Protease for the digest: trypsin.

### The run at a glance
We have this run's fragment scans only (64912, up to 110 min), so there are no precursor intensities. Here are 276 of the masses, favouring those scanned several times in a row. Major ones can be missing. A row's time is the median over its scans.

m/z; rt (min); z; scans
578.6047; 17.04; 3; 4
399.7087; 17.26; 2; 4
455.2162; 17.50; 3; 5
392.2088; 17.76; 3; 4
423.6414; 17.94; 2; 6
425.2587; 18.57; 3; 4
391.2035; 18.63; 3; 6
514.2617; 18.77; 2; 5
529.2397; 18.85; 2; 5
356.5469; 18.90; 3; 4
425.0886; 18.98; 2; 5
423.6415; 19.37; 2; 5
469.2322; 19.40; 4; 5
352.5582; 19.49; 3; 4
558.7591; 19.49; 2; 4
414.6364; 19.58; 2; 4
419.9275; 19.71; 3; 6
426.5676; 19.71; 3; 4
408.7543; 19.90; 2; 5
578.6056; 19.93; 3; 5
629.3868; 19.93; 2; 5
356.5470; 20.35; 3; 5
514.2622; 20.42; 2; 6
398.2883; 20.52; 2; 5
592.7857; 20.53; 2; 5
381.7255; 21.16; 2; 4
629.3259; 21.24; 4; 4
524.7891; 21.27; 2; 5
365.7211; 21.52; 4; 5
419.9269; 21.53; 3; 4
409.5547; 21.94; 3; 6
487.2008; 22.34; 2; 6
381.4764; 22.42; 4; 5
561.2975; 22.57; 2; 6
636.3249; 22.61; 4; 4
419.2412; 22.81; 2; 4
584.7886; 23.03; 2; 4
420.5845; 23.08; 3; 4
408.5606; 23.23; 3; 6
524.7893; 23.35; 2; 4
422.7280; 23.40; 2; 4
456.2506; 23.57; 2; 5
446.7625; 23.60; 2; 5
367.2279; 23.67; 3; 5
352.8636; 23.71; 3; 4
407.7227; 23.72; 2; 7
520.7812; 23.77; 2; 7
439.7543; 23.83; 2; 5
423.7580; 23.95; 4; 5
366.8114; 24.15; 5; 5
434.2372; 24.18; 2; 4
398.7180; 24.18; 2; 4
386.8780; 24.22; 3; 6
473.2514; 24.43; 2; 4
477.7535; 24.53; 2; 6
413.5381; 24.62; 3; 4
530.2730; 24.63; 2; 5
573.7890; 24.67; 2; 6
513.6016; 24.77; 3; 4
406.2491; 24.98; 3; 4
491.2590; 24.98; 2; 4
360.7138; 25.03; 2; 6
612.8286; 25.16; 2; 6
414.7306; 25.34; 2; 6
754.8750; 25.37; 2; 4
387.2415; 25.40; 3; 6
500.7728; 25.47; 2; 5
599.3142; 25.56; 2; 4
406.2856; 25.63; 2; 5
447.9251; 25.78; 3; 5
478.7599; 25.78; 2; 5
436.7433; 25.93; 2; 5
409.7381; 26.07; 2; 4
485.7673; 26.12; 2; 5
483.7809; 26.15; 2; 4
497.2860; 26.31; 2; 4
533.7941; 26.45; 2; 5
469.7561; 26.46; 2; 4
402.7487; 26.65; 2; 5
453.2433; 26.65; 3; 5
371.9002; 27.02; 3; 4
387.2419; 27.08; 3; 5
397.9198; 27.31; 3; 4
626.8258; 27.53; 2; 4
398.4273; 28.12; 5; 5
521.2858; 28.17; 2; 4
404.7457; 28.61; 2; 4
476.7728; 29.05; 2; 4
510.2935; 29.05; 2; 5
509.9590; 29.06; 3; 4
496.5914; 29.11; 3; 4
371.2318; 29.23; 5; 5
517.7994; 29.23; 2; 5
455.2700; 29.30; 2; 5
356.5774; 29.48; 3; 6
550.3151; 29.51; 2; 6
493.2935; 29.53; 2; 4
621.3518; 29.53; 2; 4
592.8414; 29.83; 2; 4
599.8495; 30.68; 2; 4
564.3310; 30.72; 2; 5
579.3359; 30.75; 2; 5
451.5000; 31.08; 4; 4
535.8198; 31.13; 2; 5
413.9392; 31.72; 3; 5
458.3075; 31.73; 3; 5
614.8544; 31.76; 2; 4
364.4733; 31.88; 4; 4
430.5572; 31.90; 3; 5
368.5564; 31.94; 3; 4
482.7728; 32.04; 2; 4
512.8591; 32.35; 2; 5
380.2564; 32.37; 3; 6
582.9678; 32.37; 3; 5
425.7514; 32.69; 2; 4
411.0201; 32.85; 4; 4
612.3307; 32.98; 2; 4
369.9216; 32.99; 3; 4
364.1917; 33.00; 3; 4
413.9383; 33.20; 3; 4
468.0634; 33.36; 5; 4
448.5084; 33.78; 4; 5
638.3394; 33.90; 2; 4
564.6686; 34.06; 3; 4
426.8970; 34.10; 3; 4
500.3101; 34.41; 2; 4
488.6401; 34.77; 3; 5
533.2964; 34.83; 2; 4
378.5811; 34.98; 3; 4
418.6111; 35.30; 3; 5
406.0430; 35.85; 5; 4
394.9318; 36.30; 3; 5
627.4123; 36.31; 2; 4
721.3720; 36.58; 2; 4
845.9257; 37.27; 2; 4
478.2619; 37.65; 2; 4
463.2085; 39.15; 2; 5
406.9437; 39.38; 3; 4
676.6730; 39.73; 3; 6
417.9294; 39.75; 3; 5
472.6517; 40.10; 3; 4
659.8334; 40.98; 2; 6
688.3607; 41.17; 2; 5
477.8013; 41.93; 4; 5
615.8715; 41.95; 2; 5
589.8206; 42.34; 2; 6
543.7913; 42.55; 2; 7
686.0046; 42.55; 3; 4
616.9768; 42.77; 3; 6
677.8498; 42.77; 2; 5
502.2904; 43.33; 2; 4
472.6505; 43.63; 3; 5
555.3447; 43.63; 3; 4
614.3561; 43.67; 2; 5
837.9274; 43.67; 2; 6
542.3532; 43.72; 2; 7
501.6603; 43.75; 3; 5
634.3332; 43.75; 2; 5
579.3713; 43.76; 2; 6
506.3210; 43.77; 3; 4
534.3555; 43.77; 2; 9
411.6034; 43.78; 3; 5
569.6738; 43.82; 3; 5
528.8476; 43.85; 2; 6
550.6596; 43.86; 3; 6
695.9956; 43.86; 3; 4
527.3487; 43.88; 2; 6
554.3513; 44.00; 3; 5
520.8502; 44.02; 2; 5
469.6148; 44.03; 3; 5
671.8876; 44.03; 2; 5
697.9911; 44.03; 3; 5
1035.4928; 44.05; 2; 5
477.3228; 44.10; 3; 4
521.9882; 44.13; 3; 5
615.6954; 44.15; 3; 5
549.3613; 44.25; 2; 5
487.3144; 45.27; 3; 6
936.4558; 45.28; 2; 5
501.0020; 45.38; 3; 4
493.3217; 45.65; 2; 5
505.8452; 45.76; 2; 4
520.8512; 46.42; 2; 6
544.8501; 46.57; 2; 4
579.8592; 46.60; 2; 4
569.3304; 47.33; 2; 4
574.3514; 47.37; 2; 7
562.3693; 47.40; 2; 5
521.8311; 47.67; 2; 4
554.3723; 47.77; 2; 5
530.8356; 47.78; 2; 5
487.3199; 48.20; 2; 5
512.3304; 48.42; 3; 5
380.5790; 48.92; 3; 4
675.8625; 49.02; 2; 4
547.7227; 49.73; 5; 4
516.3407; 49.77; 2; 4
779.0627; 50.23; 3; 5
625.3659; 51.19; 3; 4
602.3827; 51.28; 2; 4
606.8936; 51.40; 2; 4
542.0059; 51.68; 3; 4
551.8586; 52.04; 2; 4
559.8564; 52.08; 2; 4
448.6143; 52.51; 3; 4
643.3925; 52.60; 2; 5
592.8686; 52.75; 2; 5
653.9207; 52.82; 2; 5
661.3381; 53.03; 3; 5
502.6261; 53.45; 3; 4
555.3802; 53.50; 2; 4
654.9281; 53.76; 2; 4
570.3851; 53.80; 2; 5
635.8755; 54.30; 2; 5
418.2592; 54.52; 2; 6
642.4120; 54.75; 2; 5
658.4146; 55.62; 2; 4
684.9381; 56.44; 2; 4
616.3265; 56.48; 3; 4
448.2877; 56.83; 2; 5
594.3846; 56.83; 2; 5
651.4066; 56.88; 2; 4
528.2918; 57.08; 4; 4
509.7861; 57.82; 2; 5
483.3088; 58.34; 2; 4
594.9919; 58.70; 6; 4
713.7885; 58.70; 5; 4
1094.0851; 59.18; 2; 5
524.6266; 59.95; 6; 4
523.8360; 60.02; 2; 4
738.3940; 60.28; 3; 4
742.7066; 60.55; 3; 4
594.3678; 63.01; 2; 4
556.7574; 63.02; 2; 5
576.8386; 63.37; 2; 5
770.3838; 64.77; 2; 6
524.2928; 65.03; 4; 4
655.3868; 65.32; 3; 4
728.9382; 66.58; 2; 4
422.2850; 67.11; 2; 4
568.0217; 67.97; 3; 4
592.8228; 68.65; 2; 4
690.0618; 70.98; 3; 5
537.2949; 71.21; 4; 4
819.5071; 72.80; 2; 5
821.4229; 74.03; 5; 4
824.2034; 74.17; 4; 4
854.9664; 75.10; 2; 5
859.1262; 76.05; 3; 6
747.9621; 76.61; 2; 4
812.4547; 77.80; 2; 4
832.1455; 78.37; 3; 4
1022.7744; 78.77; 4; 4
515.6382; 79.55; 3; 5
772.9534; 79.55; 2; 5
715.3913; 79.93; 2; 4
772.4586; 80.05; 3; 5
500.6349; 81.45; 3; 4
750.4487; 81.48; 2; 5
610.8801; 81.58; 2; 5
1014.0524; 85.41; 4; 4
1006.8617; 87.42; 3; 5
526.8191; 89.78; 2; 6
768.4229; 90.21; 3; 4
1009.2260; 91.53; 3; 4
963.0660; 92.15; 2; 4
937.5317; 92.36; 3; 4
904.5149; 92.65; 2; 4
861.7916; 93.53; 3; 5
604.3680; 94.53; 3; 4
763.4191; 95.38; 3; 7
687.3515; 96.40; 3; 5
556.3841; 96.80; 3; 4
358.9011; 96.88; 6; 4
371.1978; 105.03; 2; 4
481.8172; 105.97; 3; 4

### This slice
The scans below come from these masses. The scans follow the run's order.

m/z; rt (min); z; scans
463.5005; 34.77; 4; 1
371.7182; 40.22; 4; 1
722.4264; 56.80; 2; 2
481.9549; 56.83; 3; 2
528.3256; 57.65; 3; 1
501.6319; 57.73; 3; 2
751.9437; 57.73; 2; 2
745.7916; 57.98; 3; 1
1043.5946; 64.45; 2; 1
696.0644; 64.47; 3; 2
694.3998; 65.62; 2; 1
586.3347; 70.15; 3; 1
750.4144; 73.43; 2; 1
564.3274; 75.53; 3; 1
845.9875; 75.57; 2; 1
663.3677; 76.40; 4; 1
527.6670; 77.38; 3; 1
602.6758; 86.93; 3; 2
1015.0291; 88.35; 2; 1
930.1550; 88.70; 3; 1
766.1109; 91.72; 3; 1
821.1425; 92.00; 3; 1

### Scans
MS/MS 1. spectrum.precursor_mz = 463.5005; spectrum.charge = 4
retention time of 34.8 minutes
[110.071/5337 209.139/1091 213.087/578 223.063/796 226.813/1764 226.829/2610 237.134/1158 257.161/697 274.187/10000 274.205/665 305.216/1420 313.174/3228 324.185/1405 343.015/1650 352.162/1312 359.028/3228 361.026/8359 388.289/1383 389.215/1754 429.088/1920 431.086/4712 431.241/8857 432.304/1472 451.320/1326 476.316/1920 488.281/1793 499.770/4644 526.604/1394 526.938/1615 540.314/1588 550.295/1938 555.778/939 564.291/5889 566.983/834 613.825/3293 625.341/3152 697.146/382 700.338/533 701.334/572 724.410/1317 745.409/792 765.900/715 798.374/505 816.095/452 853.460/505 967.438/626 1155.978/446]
What each peak is: 110.071 -> H immonium; 209.139 -> int(VH-CO); 237.134 -> int(VH); 257.161 -> y2-NH3+; 274.187 -> y2+; 305.216 -> cleaved tag; 313.174 -> y5++; 352.162 -> int(HVD); 389.215 -> y3+; 431.241 -> b5++; 488.281 -> y4+; 499.770 -> b6++; 526.604 -> b11+++; 526.938 -> b11+++ isotope; 555.778 -> b7-NH3++; 564.291 -> b7++; 613.825 -> b8++; 625.341 -> y5+; 724.410 -> y6+; 853.460 -> y7+
Assignment: [TMTpro]-RVGEDHEVHVDVR
How sure: high

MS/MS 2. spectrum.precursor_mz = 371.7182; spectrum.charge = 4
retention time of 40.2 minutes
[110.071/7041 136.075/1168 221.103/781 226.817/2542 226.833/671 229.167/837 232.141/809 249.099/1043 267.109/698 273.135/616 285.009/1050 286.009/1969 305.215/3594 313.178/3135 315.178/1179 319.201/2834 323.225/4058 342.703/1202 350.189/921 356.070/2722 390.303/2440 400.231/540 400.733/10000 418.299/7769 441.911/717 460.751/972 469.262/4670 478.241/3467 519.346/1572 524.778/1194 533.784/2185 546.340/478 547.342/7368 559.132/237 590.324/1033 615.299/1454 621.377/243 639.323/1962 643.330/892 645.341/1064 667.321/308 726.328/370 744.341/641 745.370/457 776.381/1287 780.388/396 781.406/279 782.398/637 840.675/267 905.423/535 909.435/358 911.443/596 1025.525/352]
What each peak is: none
Assignment: no peptide assigned

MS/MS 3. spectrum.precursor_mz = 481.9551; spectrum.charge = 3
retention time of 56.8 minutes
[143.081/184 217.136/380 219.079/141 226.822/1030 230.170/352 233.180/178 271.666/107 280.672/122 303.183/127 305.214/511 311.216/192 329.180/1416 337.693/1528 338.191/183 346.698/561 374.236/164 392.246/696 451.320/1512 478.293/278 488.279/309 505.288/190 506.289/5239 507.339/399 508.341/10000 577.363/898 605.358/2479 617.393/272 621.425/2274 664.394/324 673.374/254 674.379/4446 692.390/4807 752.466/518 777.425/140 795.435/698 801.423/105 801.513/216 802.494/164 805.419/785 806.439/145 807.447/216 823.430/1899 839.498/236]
What each peak is: 219.079 -> int(SM); 305.214 -> cleaved tag; 311.216 -> y3++; 392.246 -> b1+; 451.320 -> y1+; 478.293 -> a2+; 488.279 -> b2-H2O+; 506.289 -> b2+; 508.341 -> y2+; 577.363 -> a3+; 605.358 -> b3+; 621.425 -> y3+; 664.394 -> a4+; 674.379 -> b4-H2O+; 692.390 -> b4+; 752.466 -> y4+; 795.435 -> a5+; 805.419 -> b5-H2O+; 823.430 -> b5+; 839.498 -> y5+
Assignment: [TMTpro]-SNVSMLGK[TMTpro]
How sure: high

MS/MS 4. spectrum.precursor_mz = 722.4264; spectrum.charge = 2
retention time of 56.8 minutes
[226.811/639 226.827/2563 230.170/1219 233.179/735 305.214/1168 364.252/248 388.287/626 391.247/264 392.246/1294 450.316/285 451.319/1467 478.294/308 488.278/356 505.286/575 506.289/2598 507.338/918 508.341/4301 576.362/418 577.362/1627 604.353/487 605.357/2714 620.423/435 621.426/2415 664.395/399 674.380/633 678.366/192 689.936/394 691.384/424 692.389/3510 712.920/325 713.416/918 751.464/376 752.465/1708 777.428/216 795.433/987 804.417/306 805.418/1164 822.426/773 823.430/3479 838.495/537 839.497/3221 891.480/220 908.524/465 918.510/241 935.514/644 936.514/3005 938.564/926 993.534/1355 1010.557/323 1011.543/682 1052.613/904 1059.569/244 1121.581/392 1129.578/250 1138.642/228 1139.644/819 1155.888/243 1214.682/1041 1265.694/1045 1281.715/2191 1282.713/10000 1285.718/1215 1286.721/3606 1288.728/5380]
The same neutral mass as scan 3, at another charge and at about the same time. Shared peaks include that scan's b3+, b4+, b5+, y1+, y2+, y3+, y4+ and y5+.
What each peak is: 305.214 -> cleaved tag; 364.252 -> a1+; 392.246 -> b1+; 451.319 -> y1+; 478.294 -> a2+; 488.278 -> b2-H2O+; 506.289 -> b2+; 508.341 -> y2+; 577.362 -> a3+; 605.357 -> b3+; 621.426 -> y3+; 664.395 -> a4+; 674.380 -> b4-H2O+; 692.389 -> b4+; 713.416 -> prec-H2O++; 752.465 -> y4+; 795.433 -> a5+; 805.418 -> b5-H2O+; 823.430 -> b5+; 839.497 -> y5+; 908.524 -> a6+; 918.510 -> b6-H2O+; 936.514 -> b6+; 938.564 -> y6+; 993.534 -> b7+; 1052.613 -> y7+
Assignment: [TMTpro]-SNVSMLGK[TMTpro]
How sure: high

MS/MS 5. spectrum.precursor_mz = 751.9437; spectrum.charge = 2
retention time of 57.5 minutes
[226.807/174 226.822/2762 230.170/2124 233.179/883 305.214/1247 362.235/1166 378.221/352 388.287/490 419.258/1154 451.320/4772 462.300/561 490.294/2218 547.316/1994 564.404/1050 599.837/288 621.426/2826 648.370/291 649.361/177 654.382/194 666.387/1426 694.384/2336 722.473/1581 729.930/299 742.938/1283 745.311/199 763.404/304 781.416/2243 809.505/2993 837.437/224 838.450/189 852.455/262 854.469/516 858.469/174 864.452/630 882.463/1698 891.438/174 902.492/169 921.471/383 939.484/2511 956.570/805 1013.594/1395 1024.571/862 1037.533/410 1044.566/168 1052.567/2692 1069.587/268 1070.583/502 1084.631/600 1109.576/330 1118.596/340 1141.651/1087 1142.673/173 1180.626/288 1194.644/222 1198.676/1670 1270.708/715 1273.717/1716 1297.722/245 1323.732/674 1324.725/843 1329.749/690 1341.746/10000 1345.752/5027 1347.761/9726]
What each peak is: 305.214 -> cleaved tag; 362.235 -> b1+; 419.258 -> b2+; 451.320 -> y1+; 462.300 -> a3+; 490.294 -> b3+; 547.316 -> b4+; 564.404 -> y2+; 621.426 -> y3+; 666.387 -> a5+; 694.384 -> b5+; 722.473 -> y4+; 742.938 -> prec-H2O++; 763.404 -> b6-H2O+; 781.416 -> b6+; 809.505 -> y5+; 854.469 -> a7+; 864.452 -> b7-H2O+; 882.463 -> b7+; 921.471 -> b8-H2O+; 939.484 -> b8+; 956.570 -> y6+; 1013.594 -> y7+; 1024.571 -> a9+; 1052.567 -> b9+; 1084.631 -> y8+; 1141.651 -> y9+
Assignment: [TMTpro]-GGAGFSTGLK[TMTpro]
How sure: high

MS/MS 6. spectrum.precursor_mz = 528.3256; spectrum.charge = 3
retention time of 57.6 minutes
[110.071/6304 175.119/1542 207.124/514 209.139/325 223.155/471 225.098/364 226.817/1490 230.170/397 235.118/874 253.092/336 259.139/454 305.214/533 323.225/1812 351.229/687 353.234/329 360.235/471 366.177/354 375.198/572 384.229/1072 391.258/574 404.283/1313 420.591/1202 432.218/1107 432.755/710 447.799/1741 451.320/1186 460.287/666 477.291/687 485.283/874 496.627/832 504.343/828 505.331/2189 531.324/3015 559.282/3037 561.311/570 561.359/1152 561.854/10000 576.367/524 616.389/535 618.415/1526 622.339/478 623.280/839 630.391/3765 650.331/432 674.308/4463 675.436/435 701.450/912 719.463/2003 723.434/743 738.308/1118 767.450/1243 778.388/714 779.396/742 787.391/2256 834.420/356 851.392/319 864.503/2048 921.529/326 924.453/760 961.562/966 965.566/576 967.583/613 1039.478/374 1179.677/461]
What each peak is: 110.071 -> H immonium; 175.119 -> y1+; 259.139 -> y2-NH3+; 305.214 -> cleaved tag; 384.229 -> y7++; 404.283 -> b1+; 432.755 -> y8++; 460.287 -> y4+; 477.291 -> b6++; 505.331 -> b2+; 531.324 -> y5+; 618.415 -> b3+; 630.391 -> y6+; 701.450 -> b4-H2O+; 719.463 -> b4+; 767.450 -> y7+; 864.503 -> y8+; 1179.677 -> y11+
Assignment: [TMTpro]-VTITPHVAAITR
How sure: high

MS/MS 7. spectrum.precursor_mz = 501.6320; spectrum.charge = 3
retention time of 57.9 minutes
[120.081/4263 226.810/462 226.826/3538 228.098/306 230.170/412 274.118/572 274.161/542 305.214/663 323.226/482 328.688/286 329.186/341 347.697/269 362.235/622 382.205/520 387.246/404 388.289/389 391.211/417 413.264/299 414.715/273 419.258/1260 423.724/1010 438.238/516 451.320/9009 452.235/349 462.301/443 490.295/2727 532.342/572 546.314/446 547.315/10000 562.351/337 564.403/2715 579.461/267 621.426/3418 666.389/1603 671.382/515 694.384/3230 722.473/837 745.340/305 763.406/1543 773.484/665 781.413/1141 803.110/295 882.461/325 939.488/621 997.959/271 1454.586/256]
Same neutral mass as scan 5, in a different charge state and at about the same time. Shared peaks include scan 5's b5+, b6+, b7+, b8+, y1+, y2+, y3+ and y4+.
What each peak is: 120.081 -> F immonium; 305.214 -> cleaved tag; 362.235 -> b1+; 419.258 -> b2+; 451.320 -> y1+; 462.301 -> a3+; 490.295 -> b3+; 547.315 -> b4+; 564.403 -> y2+; 621.426 -> y3+; 666.389 -> a5+; 694.384 -> b5+; 722.473 -> y4+; 763.406 -> b6-H2O+; 781.413 -> b6+; 882.461 -> b7+; 939.488 -> b8+
Assignment: [TMTpro]-GGAGFSTGLK[TMTpro]
How sure: high

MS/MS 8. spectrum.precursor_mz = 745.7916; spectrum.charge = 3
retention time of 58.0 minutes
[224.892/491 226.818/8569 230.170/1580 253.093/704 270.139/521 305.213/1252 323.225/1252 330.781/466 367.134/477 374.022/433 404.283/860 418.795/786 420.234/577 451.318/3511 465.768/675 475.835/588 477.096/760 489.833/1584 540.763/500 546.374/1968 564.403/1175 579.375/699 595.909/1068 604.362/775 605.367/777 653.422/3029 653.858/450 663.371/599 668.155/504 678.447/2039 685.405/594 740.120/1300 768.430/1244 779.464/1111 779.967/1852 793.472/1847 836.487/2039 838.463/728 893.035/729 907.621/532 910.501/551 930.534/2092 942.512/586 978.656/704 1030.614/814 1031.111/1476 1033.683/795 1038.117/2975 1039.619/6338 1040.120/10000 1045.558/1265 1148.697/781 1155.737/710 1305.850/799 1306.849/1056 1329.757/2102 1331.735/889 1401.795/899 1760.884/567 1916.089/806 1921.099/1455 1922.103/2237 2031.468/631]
What each peak is: 305.213 -> cleaved tag; 367.134 -> int(HDN); 404.283 -> b1+; 418.795 -> b2++; 451.318 -> y1+; 465.768 -> y5++; 489.833 -> b4++; 546.374 -> b5++; 564.403 -> y2+; 595.909 -> b6++; 653.422 -> b7++; 678.447 -> y3+; 740.120 -> prec-NH3+++; 779.464 -> b9++; 779.967 -> b9++ isotope; 793.472 -> y4+; 836.487 -> b10++; 893.035 -> b11++; 907.621 -> b3+; 930.534 -> y5+; 978.656 -> b4+; 1045.558 -> y6+; 1305.850 -> b7+; 1306.849 -> b7+ isotope
Assignment: [TMTpro]-VK[TMTpro]AALVDHDNIK[TMTpro]
How sure: high

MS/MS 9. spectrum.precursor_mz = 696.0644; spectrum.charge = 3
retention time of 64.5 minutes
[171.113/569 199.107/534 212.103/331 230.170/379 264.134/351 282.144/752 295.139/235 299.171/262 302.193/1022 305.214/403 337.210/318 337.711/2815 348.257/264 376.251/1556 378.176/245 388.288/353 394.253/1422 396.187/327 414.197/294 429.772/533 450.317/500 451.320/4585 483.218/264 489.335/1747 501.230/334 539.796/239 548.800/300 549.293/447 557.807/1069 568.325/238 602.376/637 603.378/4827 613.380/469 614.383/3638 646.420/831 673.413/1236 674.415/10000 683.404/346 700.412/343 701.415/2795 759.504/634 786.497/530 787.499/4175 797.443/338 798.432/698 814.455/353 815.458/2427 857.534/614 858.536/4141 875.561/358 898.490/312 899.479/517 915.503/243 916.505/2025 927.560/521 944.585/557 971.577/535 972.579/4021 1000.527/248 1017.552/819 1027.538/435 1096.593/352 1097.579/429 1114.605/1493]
What each peak is: 171.113 -> int(PT-CO); 199.107 -> int(PT); 212.103 -> int(NP); 299.171 -> int(INA); 305.214 -> cleaved tag; 348.257 -> a1+; 376.251 -> b1+; 414.197 -> int(NPTT); 451.320 -> y1+; 489.335 -> b2+; 501.230 -> int(PTTNS); 548.800 -> y7-H2O++; 549.293 -> y7-NH3++; 557.807 -> y7++; 603.378 -> b3+; 614.383 -> y2+; 646.420 -> a4+; 674.415 -> b4+; 683.404 -> y3-H2O+; 701.415 -> y3+; 759.504 -> a5+; 787.499 -> b5+; 797.443 -> y4-H2O+; 798.432 -> y4-NH3+; 815.458 -> y4+; 858.536 -> b6+; 898.490 -> y5-H2O+; 899.479 -> y5-NH3+; 916.505 -> y5+; 944.585 -> a7+; 972.579 -> b7+; 1000.527 -> y6-NH3+; 1017.552 -> y6+; 1096.593 -> y7-H2O+; 1097.579 -> y7-NH3+; 1114.605 -> y7+
Assignment: [TMTpro]-AINALANPTTNSYK[TMTpro]
How sure: high

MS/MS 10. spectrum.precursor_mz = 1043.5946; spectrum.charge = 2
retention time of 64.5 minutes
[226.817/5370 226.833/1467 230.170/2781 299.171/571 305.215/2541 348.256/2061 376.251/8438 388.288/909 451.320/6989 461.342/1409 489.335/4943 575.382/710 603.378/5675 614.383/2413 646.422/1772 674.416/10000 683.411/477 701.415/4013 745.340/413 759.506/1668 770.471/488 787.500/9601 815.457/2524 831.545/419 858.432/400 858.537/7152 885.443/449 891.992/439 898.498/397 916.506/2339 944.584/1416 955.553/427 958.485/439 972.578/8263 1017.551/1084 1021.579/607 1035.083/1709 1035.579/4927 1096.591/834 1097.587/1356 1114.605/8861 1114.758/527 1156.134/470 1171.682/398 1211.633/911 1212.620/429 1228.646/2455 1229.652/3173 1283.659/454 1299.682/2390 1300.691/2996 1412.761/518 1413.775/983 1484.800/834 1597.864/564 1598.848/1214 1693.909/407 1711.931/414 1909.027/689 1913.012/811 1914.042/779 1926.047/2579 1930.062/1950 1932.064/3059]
Same neutral mass as scan 9, at another charge and at about the same time. Recurring here: scan 9's b7+, y1+, y2+, y3+, y4+, y5+, y6+ and y7+.
What each peak is: 299.171 -> int(INA); 305.215 -> cleaved tag; 348.256 -> a1+; 376.251 -> b1+; 451.320 -> y1+; 461.342 -> a2+; 489.335 -> b2+; 575.382 -> a3+; 603.378 -> b3+; 614.383 -> y2+; 646.422 -> a4+; 674.416 -> b4+; 683.411 -> y3-H2O+; 701.415 -> y3+; 759.506 -> a5+; 770.471 -> b5-NH3+; 787.500 -> b5+; 815.457 -> y4+; 858.537 -> b6+; 898.498 -> y5-H2O+; 916.506 -> y5+; 944.584 -> a7+; 955.553 -> b7-NH3+; 972.578 -> b7+; 1017.551 -> y6+; 1035.083 -> prec-NH3++; 1096.591 -> y7-H2O+; 1097.587 -> y7-NH3+; 1114.605 -> y7+; 1228.646 -> y8+; 1229.652 -> y8+ isotope; 1299.682 -> y9+; 1300.691 -> y9+ isotope; 1412.761 -> y10+; 1693.909 -> y13-NH3+
Assignment: [TMTpro]-AINALANPTTNSYK[TMTpro]
How sure: high

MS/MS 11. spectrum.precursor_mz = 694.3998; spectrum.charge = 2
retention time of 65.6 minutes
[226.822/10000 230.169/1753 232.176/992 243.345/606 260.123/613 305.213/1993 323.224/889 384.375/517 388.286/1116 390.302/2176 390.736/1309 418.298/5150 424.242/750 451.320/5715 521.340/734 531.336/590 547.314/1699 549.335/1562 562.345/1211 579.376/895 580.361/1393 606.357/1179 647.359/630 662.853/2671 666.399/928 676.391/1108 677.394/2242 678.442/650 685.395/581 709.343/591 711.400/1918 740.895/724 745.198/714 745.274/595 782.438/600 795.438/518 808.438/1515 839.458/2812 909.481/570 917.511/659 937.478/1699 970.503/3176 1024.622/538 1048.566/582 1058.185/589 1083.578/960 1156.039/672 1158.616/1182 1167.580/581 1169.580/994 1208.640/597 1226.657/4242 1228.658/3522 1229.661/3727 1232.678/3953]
What each peak is: 305.213 -> cleaved tag; 390.302 -> a1+; 418.298 -> b1+; 451.320 -> y1+; 521.340 -> a2+; 549.335 -> b2+; 562.345 -> y2-H2O+; 580.361 -> y2+; 606.357 -> b3+; 677.394 -> b4+; 685.395 -> prec-H2O++; 711.400 -> y3+; 782.438 -> y4+; 808.438 -> b5+; 839.458 -> y5+; 909.481 -> a6+; 937.478 -> b6+; 970.503 -> y6+
Assignment: [TMTpro]-LMGAMEK[TMTpro]
How sure: high

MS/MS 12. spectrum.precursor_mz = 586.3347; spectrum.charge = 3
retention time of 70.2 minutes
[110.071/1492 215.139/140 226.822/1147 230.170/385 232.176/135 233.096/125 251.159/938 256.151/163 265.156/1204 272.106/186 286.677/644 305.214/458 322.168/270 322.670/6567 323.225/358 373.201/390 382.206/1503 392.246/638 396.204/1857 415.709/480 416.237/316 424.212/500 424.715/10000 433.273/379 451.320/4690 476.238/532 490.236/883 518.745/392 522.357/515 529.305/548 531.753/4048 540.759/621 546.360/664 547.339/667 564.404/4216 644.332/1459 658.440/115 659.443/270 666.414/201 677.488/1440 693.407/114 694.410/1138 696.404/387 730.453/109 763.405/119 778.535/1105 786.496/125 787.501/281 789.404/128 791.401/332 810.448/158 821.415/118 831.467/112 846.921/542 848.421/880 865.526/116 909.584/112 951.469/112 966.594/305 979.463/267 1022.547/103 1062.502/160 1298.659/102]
What each peak is: 110.071 -> H immonium; 215.139 -> int(TL); 233.096 -> int(MT); 256.151 -> b2-H2O++; 265.156 -> b2++; 305.214 -> cleaved tag; 322.670 -> b3++; 392.246 -> b1+; 396.204 -> b4++; 415.709 -> b5-H2O++; 424.715 -> b5++; 451.320 -> y1+; 490.236 -> b6++; 529.305 -> b2+; 531.753 -> b7-H2O++; 540.759 -> b7++; 564.404 -> y2+; 644.332 -> b3+; 677.488 -> y3+; 763.405 -> a4+; 778.535 -> y4+; 791.401 -> b4+; 848.421 -> b5+; 909.584 -> y5+; 951.469 -> a6+; 966.594 -> y6+; 979.463 -> b6+; 1062.502 -> b7-H2O+
Assignment: [TMTpro]-SHDFGMTLLK[TMTpro]
How sure: high

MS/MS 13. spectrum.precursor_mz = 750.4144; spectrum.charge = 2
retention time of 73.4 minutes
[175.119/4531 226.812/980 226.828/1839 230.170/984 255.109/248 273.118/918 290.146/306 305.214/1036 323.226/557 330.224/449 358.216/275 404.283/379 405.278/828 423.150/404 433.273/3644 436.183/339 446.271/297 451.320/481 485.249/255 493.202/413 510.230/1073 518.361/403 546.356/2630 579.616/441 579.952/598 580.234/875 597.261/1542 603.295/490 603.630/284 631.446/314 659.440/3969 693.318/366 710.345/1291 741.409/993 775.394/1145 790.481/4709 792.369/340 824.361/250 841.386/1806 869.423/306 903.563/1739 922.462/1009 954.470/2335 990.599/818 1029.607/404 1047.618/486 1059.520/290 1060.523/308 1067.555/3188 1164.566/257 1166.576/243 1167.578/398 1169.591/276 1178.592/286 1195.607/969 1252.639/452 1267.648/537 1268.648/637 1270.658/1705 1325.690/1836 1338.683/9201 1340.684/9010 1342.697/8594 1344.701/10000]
What each peak is: 175.119 -> y1+; 273.118 -> y2-NH3+; 290.146 -> y2+; 305.214 -> cleaved tag; 358.216 -> int(LLM); 405.278 -> a1+; 423.150 -> int(SGYD); 433.273 -> b1+; 436.183 -> y3-NH3+; 493.202 -> y4-NH3+; 510.230 -> y4+; 518.361 -> a2+; 546.356 -> b2+; 580.234 -> y5-NH3+; 597.261 -> y5+; 631.446 -> a3+; 659.440 -> b3+; 693.318 -> y6-NH3+; 710.345 -> y6+; 741.409 -> prec-H2O++; 790.481 -> b4+; 824.361 -> y7-NH3+; 841.386 -> y7+; 903.563 -> b5+; 954.470 -> y8+; 990.599 -> b6+; 1029.607 -> b7-H2O+; 1047.618 -> b7+; 1067.555 -> y9+
Assignment: [TMTpro]-QLLMISGYDR
How sure: high

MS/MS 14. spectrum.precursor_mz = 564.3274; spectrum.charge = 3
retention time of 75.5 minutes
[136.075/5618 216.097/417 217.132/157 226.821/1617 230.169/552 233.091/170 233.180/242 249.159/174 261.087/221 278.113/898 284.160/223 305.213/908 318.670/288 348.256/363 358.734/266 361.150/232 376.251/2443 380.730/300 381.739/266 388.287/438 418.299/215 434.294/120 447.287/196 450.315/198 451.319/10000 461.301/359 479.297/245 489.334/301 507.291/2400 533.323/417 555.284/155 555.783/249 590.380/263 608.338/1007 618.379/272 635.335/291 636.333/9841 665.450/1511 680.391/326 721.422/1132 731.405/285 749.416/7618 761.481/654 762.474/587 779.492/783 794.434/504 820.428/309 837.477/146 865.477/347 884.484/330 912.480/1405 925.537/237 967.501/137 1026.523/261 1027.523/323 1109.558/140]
What each peak is: 136.075 -> Y immonium; 216.097 -> int(NT); 261.087 -> int(ME); 278.113 -> int(YN); 305.213 -> cleaved tag; 348.256 -> a1+; 376.251 -> b1+; 381.739 -> y4-NH3++; 434.294 -> y1-NH3+; 451.319 -> y1+; 479.297 -> a2+; 507.291 -> b2+; 608.338 -> a3+; 636.333 -> b3+; 665.450 -> y3+; 721.422 -> a4+; 731.405 -> b4-H2O+; 749.416 -> b4+; 761.481 -> y4-H2O+; 779.492 -> y4+; 884.484 -> a5+; 912.480 -> b5+; 925.537 -> y5-NH3+; 1026.523 -> b6+; 1027.523 -> b6+ isotope; 1109.558 -> b7-H2O+
Assignment: [TMTpro]-AMELYNTLK[TMTpro]
How sure: high

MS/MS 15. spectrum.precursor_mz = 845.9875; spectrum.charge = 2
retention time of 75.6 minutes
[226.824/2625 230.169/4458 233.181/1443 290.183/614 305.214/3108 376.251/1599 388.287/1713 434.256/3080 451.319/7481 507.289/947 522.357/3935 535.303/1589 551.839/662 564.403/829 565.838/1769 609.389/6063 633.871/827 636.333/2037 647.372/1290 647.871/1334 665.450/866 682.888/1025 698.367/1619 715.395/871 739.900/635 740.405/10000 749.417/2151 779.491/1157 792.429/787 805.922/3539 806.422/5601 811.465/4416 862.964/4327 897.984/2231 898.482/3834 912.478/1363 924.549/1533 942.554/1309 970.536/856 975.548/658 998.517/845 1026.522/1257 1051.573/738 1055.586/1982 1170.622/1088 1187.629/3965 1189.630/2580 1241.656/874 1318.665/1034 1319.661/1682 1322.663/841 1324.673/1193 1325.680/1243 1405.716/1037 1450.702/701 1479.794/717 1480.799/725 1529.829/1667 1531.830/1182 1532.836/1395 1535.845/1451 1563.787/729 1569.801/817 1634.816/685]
Same neutral mass as scan 14, at another charge and at about the same time. The peaks in common include that scan's b2+, b3+, b4+, b5+, b6+, y1+, y3+ and y4+.
What each peak is: 305.214 -> cleaved tag; 376.251 -> b1+; 451.319 -> y1+; 507.289 -> b2+; 564.403 -> y2+; 636.333 -> b3+; 665.450 -> y3+; 749.417 -> b4+; 779.491 -> y4+; 912.478 -> b5+; 924.549 -> y5-H2O+; 942.554 -> y5+; 1026.522 -> b6+
Assignment: [TMTpro]-AMELYNTLK[TMTpro]
How sure: high
Probably co-isolated: [TMTpro]-ETYK[TMTpro]YADMLAMSAK[TMTpro] (3+), giving 522.357 -> y2+; 535.303 -> b2+; 609.389 -> y3+; 698.367 -> b3+; 811.465 -> y5+; 1055.586 -> y7+; 1170.622 -> y8+; 1241.656 -> y9+; 1479.794 -> b7+

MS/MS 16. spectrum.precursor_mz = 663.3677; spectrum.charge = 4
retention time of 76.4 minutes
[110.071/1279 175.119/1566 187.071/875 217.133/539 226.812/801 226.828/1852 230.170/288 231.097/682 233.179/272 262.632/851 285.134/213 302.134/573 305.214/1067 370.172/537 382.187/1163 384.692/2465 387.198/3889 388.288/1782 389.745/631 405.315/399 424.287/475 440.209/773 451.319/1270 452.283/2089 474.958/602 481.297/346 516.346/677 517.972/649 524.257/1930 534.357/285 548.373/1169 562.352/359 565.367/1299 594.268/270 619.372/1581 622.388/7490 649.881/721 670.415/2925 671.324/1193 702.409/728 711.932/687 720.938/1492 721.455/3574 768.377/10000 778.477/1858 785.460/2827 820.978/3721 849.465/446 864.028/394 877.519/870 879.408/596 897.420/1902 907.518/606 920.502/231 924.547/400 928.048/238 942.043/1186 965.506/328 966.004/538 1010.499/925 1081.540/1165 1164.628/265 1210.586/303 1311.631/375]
What each peak is: 110.071 -> H immonium; 175.119 -> y1+; 187.071 -> int(GE); 231.097 -> int(TE); 262.632 -> y4++; 285.134 -> int(FH); 302.134 -> int(TEA); 305.214 -> cleaved tag; 370.172 -> y3-NH3+; 382.187 -> int(PFH); 384.692 -> y6++; 387.198 -> y3+; 424.287 -> a1+; 440.209 -> y7-H2O++; 452.283 -> b1+; 516.346 -> int(K[TMTpro]T-H2O); 524.257 -> y4+; 534.357 -> int(K[TMTpro]T); 562.352 -> int(EK[TMTpro]); 565.367 -> b2+; 594.268 -> int(PFHPD); 619.372 -> int(GEK[TMTpro]); 622.388 -> b3+; 670.415 -> b7++; 671.324 -> y5+; 711.932 -> b8-H2O++; 720.938 -> b8++; 721.455 -> b4+; 768.377 -> y6+; 778.477 -> b5+; 785.460 -> b9++; 820.978 -> b10++; 877.519 -> b11++; 879.408 -> y7-H2O+; 897.420 -> y7+; 907.518 -> b6+; 942.043 -> b12++; 965.506 -> y14++; 966.004 -> y14++ isotope; 1010.499 -> y8+; 1081.540 -> y9+; 1210.586 -> y10+; 1311.631 -> y11+
Assignment: [TMTpro]-FLGVGEK[TMTpro]TEALEPFHPDR
How sure: high

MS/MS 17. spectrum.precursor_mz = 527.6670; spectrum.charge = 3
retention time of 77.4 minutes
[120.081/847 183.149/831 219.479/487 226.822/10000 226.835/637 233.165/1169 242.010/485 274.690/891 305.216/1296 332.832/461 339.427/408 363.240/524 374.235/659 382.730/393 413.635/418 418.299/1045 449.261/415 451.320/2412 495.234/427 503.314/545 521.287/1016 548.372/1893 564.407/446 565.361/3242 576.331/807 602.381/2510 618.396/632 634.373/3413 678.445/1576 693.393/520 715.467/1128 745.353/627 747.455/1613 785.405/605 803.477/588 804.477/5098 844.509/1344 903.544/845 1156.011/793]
What each peak is: 305.216 -> cleaved tag; 451.320 -> y1+; 521.287 -> b2+; 565.361 -> y2+; 634.373 -> b3+; 678.445 -> y3+; 747.455 -> b4+; 804.477 -> b5+; 903.544 -> b6+
Assignment: [TMTpro]-DTLLGVINK[TMTpro]
How sure: high

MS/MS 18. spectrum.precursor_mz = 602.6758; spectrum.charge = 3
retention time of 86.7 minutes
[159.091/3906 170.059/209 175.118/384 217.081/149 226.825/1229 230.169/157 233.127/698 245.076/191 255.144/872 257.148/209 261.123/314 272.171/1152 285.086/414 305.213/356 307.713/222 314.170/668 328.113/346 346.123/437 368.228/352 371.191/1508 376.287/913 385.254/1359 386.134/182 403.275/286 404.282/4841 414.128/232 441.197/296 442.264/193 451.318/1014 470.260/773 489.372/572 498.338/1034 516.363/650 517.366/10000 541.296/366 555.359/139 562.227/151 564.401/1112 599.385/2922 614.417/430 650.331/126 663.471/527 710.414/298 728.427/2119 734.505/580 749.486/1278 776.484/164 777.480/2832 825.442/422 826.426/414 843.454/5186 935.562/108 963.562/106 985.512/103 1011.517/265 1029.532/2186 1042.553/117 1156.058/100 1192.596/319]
What each peak is: 159.091 -> W immonium; 175.118 -> y1+; 217.081 -> int(N[Deamidated]E-CO); 233.127 -> int(PY-CO); 245.076 -> int(N[Deamidated]E); 255.144 -> y2-NH3+; 261.123 -> int(PY); 272.171 -> y2+; 305.213 -> cleaved tag; 328.113 -> int(N[Deamidated]ET-H2O); 346.123 -> int(N[Deamidated]ET); 368.228 -> y3-NH3+; 376.287 -> a1+; 385.254 -> y3+; 404.282 -> b1+; 489.372 -> a2+; 498.338 -> y4+; 517.366 -> b2+; 562.227 -> int(PYWN[Deamidated]); 599.385 -> y5+; 614.417 -> b3+; 710.414 -> y6-H2O+; 728.427 -> y6+; 749.486 -> a4+; 777.480 -> b4+; 825.442 -> y7-H2O+; 826.426 -> y7-NH3+; 843.454 -> y7+; 935.562 -> a5+; 963.562 -> b5+; 1011.517 -> y8-H2O+; 1029.532 -> y8+; 1192.596 -> y9+
Assignment: [TMTpro]-VIPYWN[Deamidated]ETILPR
How sure: high

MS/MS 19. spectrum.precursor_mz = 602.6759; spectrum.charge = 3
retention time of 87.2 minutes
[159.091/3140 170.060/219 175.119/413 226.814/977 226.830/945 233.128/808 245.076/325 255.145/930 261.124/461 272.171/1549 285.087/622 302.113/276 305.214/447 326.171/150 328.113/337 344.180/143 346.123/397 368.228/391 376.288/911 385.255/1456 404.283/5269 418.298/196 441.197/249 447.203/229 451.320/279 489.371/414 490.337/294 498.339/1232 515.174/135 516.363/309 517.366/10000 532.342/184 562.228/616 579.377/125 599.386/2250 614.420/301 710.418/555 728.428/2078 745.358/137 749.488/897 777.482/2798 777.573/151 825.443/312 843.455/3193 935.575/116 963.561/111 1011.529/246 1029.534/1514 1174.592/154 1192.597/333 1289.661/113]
The same precursor as scan 18 and at about the same time. The peaks in common include that scan's y2+, y3+, y4+, y5+, y6+, y7+, y8+ and y9+.
What each peak is: 159.091 -> W immonium; 175.119 -> y1+; 233.128 -> int(PY-CO); 245.076 -> int(N[Deamidated]E); 255.145 -> y2-NH3+; 261.124 -> int(PY); 272.171 -> y2+; 302.113 -> int(WN[Deamidated]); 305.214 -> cleaved tag; 326.171 -> int(ETI-H2O); 328.113 -> int(N[Deamidated]ET-H2O); 344.180 -> int(ETI); 346.123 -> int(N[Deamidated]ET); 368.228 -> y3-NH3+; 376.288 -> a1+; 385.255 -> y3+; 404.283 -> b1+; 447.203 -> int(PYW); 489.371 -> a2+; 498.339 -> y4+; 517.366 -> b2+; 562.228 -> int(PYWN[Deamidated]); 599.386 -> y5+; 614.420 -> b3+; 710.418 -> y6-H2O+; 728.428 -> y6+; 749.488 -> a4+; 777.482 -> b4+; 825.443 -> y7-H2O+; 843.455 -> y7+; 963.561 -> b5+; 1011.529 -> y8-H2O+; 1029.534 -> y8+; 1174.592 -> y9-H2O+; 1192.597 -> y9+; 1289.661 -> y10+
Assignment: [TMTpro]-VIPYWN[Deamidated]ETILPR
How sure: high

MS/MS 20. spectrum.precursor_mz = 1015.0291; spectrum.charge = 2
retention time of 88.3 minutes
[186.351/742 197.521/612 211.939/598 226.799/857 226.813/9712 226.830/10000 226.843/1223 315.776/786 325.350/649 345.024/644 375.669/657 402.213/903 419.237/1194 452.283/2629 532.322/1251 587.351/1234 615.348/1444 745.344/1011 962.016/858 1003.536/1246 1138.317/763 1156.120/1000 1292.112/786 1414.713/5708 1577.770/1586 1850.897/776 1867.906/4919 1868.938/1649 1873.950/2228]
What each peak is: 402.213 -> y3-NH3+; 419.237 -> y3+; 452.283 -> b1+; 532.322 -> y4+; 587.351 -> a2+; 615.348 -> b2+; 1003.536 -> y8+; 1414.713 -> y12+; 1577.770 -> y13+
Assignment: [TMTpro]-FYPGQEGWVELPFR
How sure: fairly high

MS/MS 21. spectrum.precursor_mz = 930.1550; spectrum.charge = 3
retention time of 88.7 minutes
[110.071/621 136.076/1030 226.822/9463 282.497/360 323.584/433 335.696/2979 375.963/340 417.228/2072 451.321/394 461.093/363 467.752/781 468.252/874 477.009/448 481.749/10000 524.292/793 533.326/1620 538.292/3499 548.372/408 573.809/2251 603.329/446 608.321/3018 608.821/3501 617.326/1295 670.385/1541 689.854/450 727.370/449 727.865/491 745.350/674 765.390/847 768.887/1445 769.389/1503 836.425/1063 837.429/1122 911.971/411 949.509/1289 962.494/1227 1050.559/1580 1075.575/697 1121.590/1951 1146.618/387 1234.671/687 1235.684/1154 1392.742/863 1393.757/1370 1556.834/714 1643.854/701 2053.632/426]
What each peak is: 110.071 -> H immonium; 136.076 -> Y immonium; 335.696 -> b3++; 417.228 -> b4++; 481.749 -> b5++; 533.326 -> b2+; 538.292 -> b6++; 573.809 -> b7++; 608.321 -> b8-H2O++; 608.821 -> b8-H2O++ isotope; 617.326 -> b8++; 670.385 -> b3+; 689.854 -> b9-H2O++; 727.370 -> b10++; 727.865 -> b10++ isotope; 765.390 -> y6+; 768.887 -> b11-H2O++; 769.389 -> b11-H2O++ isotope; 836.425 -> y7+; 837.429 -> y7+ isotope; 949.509 -> y8+; 962.494 -> b5+; 1050.559 -> y9+; 1075.575 -> b6+; 1121.590 -> y10+; 1146.618 -> b7+; 1234.671 -> y11+; 1392.742 -> y13+; 1393.757 -> y13+ isotope
Assignment: [TMTpro]-VEHYEIASYGTLATLAEQLGYR
How sure: high

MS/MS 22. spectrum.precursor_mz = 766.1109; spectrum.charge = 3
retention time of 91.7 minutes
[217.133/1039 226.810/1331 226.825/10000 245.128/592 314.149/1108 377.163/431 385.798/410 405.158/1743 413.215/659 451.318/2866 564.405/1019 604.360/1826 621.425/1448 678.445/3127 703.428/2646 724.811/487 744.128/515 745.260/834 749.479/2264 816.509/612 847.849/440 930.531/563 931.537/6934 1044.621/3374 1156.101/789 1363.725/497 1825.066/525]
What each peak is: 217.133 -> int(PF-CO); 245.128 -> int(PF); 405.158 -> int(PFC[Carbamidomethyl]); 451.318 -> y1+; 564.405 -> y2+; 604.360 -> b3+; 621.425 -> y3+; 678.445 -> y4+; 703.428 -> b4+; 749.479 -> y5+; 816.509 -> b5+; 931.537 -> b6+; 1044.621 -> b7+
Assignment: [TMTpro]-VAEVIDIPFC[Carbamidomethyl]VAGGIK[TMTpro]
How sure: high

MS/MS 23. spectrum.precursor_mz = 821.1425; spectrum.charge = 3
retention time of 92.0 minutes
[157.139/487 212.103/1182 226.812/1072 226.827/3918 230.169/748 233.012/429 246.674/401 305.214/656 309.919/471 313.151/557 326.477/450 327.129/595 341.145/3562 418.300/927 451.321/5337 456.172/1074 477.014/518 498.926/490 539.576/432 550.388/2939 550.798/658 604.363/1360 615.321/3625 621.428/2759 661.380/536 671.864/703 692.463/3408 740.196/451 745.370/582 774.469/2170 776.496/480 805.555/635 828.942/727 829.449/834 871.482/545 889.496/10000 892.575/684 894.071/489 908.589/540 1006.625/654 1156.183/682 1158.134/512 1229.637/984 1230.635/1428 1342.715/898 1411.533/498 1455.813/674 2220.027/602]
What each peak is: 212.103 -> int(PN); 305.214 -> cleaved tag; 327.129 -> int(DPN); 341.145 -> int(PNE); 418.300 -> b1+; 451.321 -> y1+; 456.172 -> int(DPNE); 550.388 -> y2+; 604.363 -> b3+; 621.428 -> y3+; 661.380 -> b4+; 692.463 -> y4+; 774.469 -> b5+; 805.555 -> y5+; 871.482 -> b6-H2O+; 889.496 -> b6+; 892.575 -> y6+; 1006.625 -> y7+; 1229.637 -> b9+; 1230.635 -> b9+ isotope; 1342.715 -> b10+; 1455.813 -> b11+
Assignment: [TMTpro]-IADGIDPNELLNSLAAVK[TMTpro]
How sure: high

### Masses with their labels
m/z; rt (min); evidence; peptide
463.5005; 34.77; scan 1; [TMTpro]-RVGEDHEVHVDVR
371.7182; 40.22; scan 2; unlabelled
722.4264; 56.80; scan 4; [TMTpro]-SNVSMLGK[TMTpro]
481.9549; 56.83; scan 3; [TMTpro]-SNVSMLGK[TMTpro]
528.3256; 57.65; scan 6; [TMTpro]-VTITPHVAAITR
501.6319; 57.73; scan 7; [TMTpro]-GGAGFSTGLK[TMTpro]
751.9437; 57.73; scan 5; [TMTpro]-GGAGFSTGLK[TMTpro]
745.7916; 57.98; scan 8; [TMTpro]-VK[TMTpro]AALVDHDNIK[TMTpro]
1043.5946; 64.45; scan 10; [TMTpro]-AINALANPTTNSYK[TMTpro]
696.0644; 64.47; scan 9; [TMTpro]-AINALANPTTNSYK[TMTpro]
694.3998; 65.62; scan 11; [TMTpro]-LMGAMEK[TMTpro]
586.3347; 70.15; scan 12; [TMTpro]-SHDFGMTLLK[TMTpro]
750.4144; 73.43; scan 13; [TMTpro]-QLLMISGYDR
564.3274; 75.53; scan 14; [TMTpro]-AMELYNTLK[TMTpro]
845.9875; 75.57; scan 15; [TMTpro]-AMELYNTLK[TMTpro]
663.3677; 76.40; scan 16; [TMTpro]-FLGVGEK[TMTpro]TEALEPFHPDR
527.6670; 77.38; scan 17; [TMTpro]-DTLLGVINK[TMTpro]
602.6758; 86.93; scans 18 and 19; [TMTpro]-VIPYWN[Deamidated]ETILPR
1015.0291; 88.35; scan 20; [TMTpro]-FYPGQEGWVELPFR
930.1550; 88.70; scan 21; [TMTpro]-VEHYEIASYGTLATLAEQLGYR
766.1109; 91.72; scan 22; [TMTpro]-VAEVIDIPFC[Carbamidomethyl]VAGGIK[TMTpro]
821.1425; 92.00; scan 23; [TMTpro]-IADGIDPNELLNSLAAVK[TMTpro]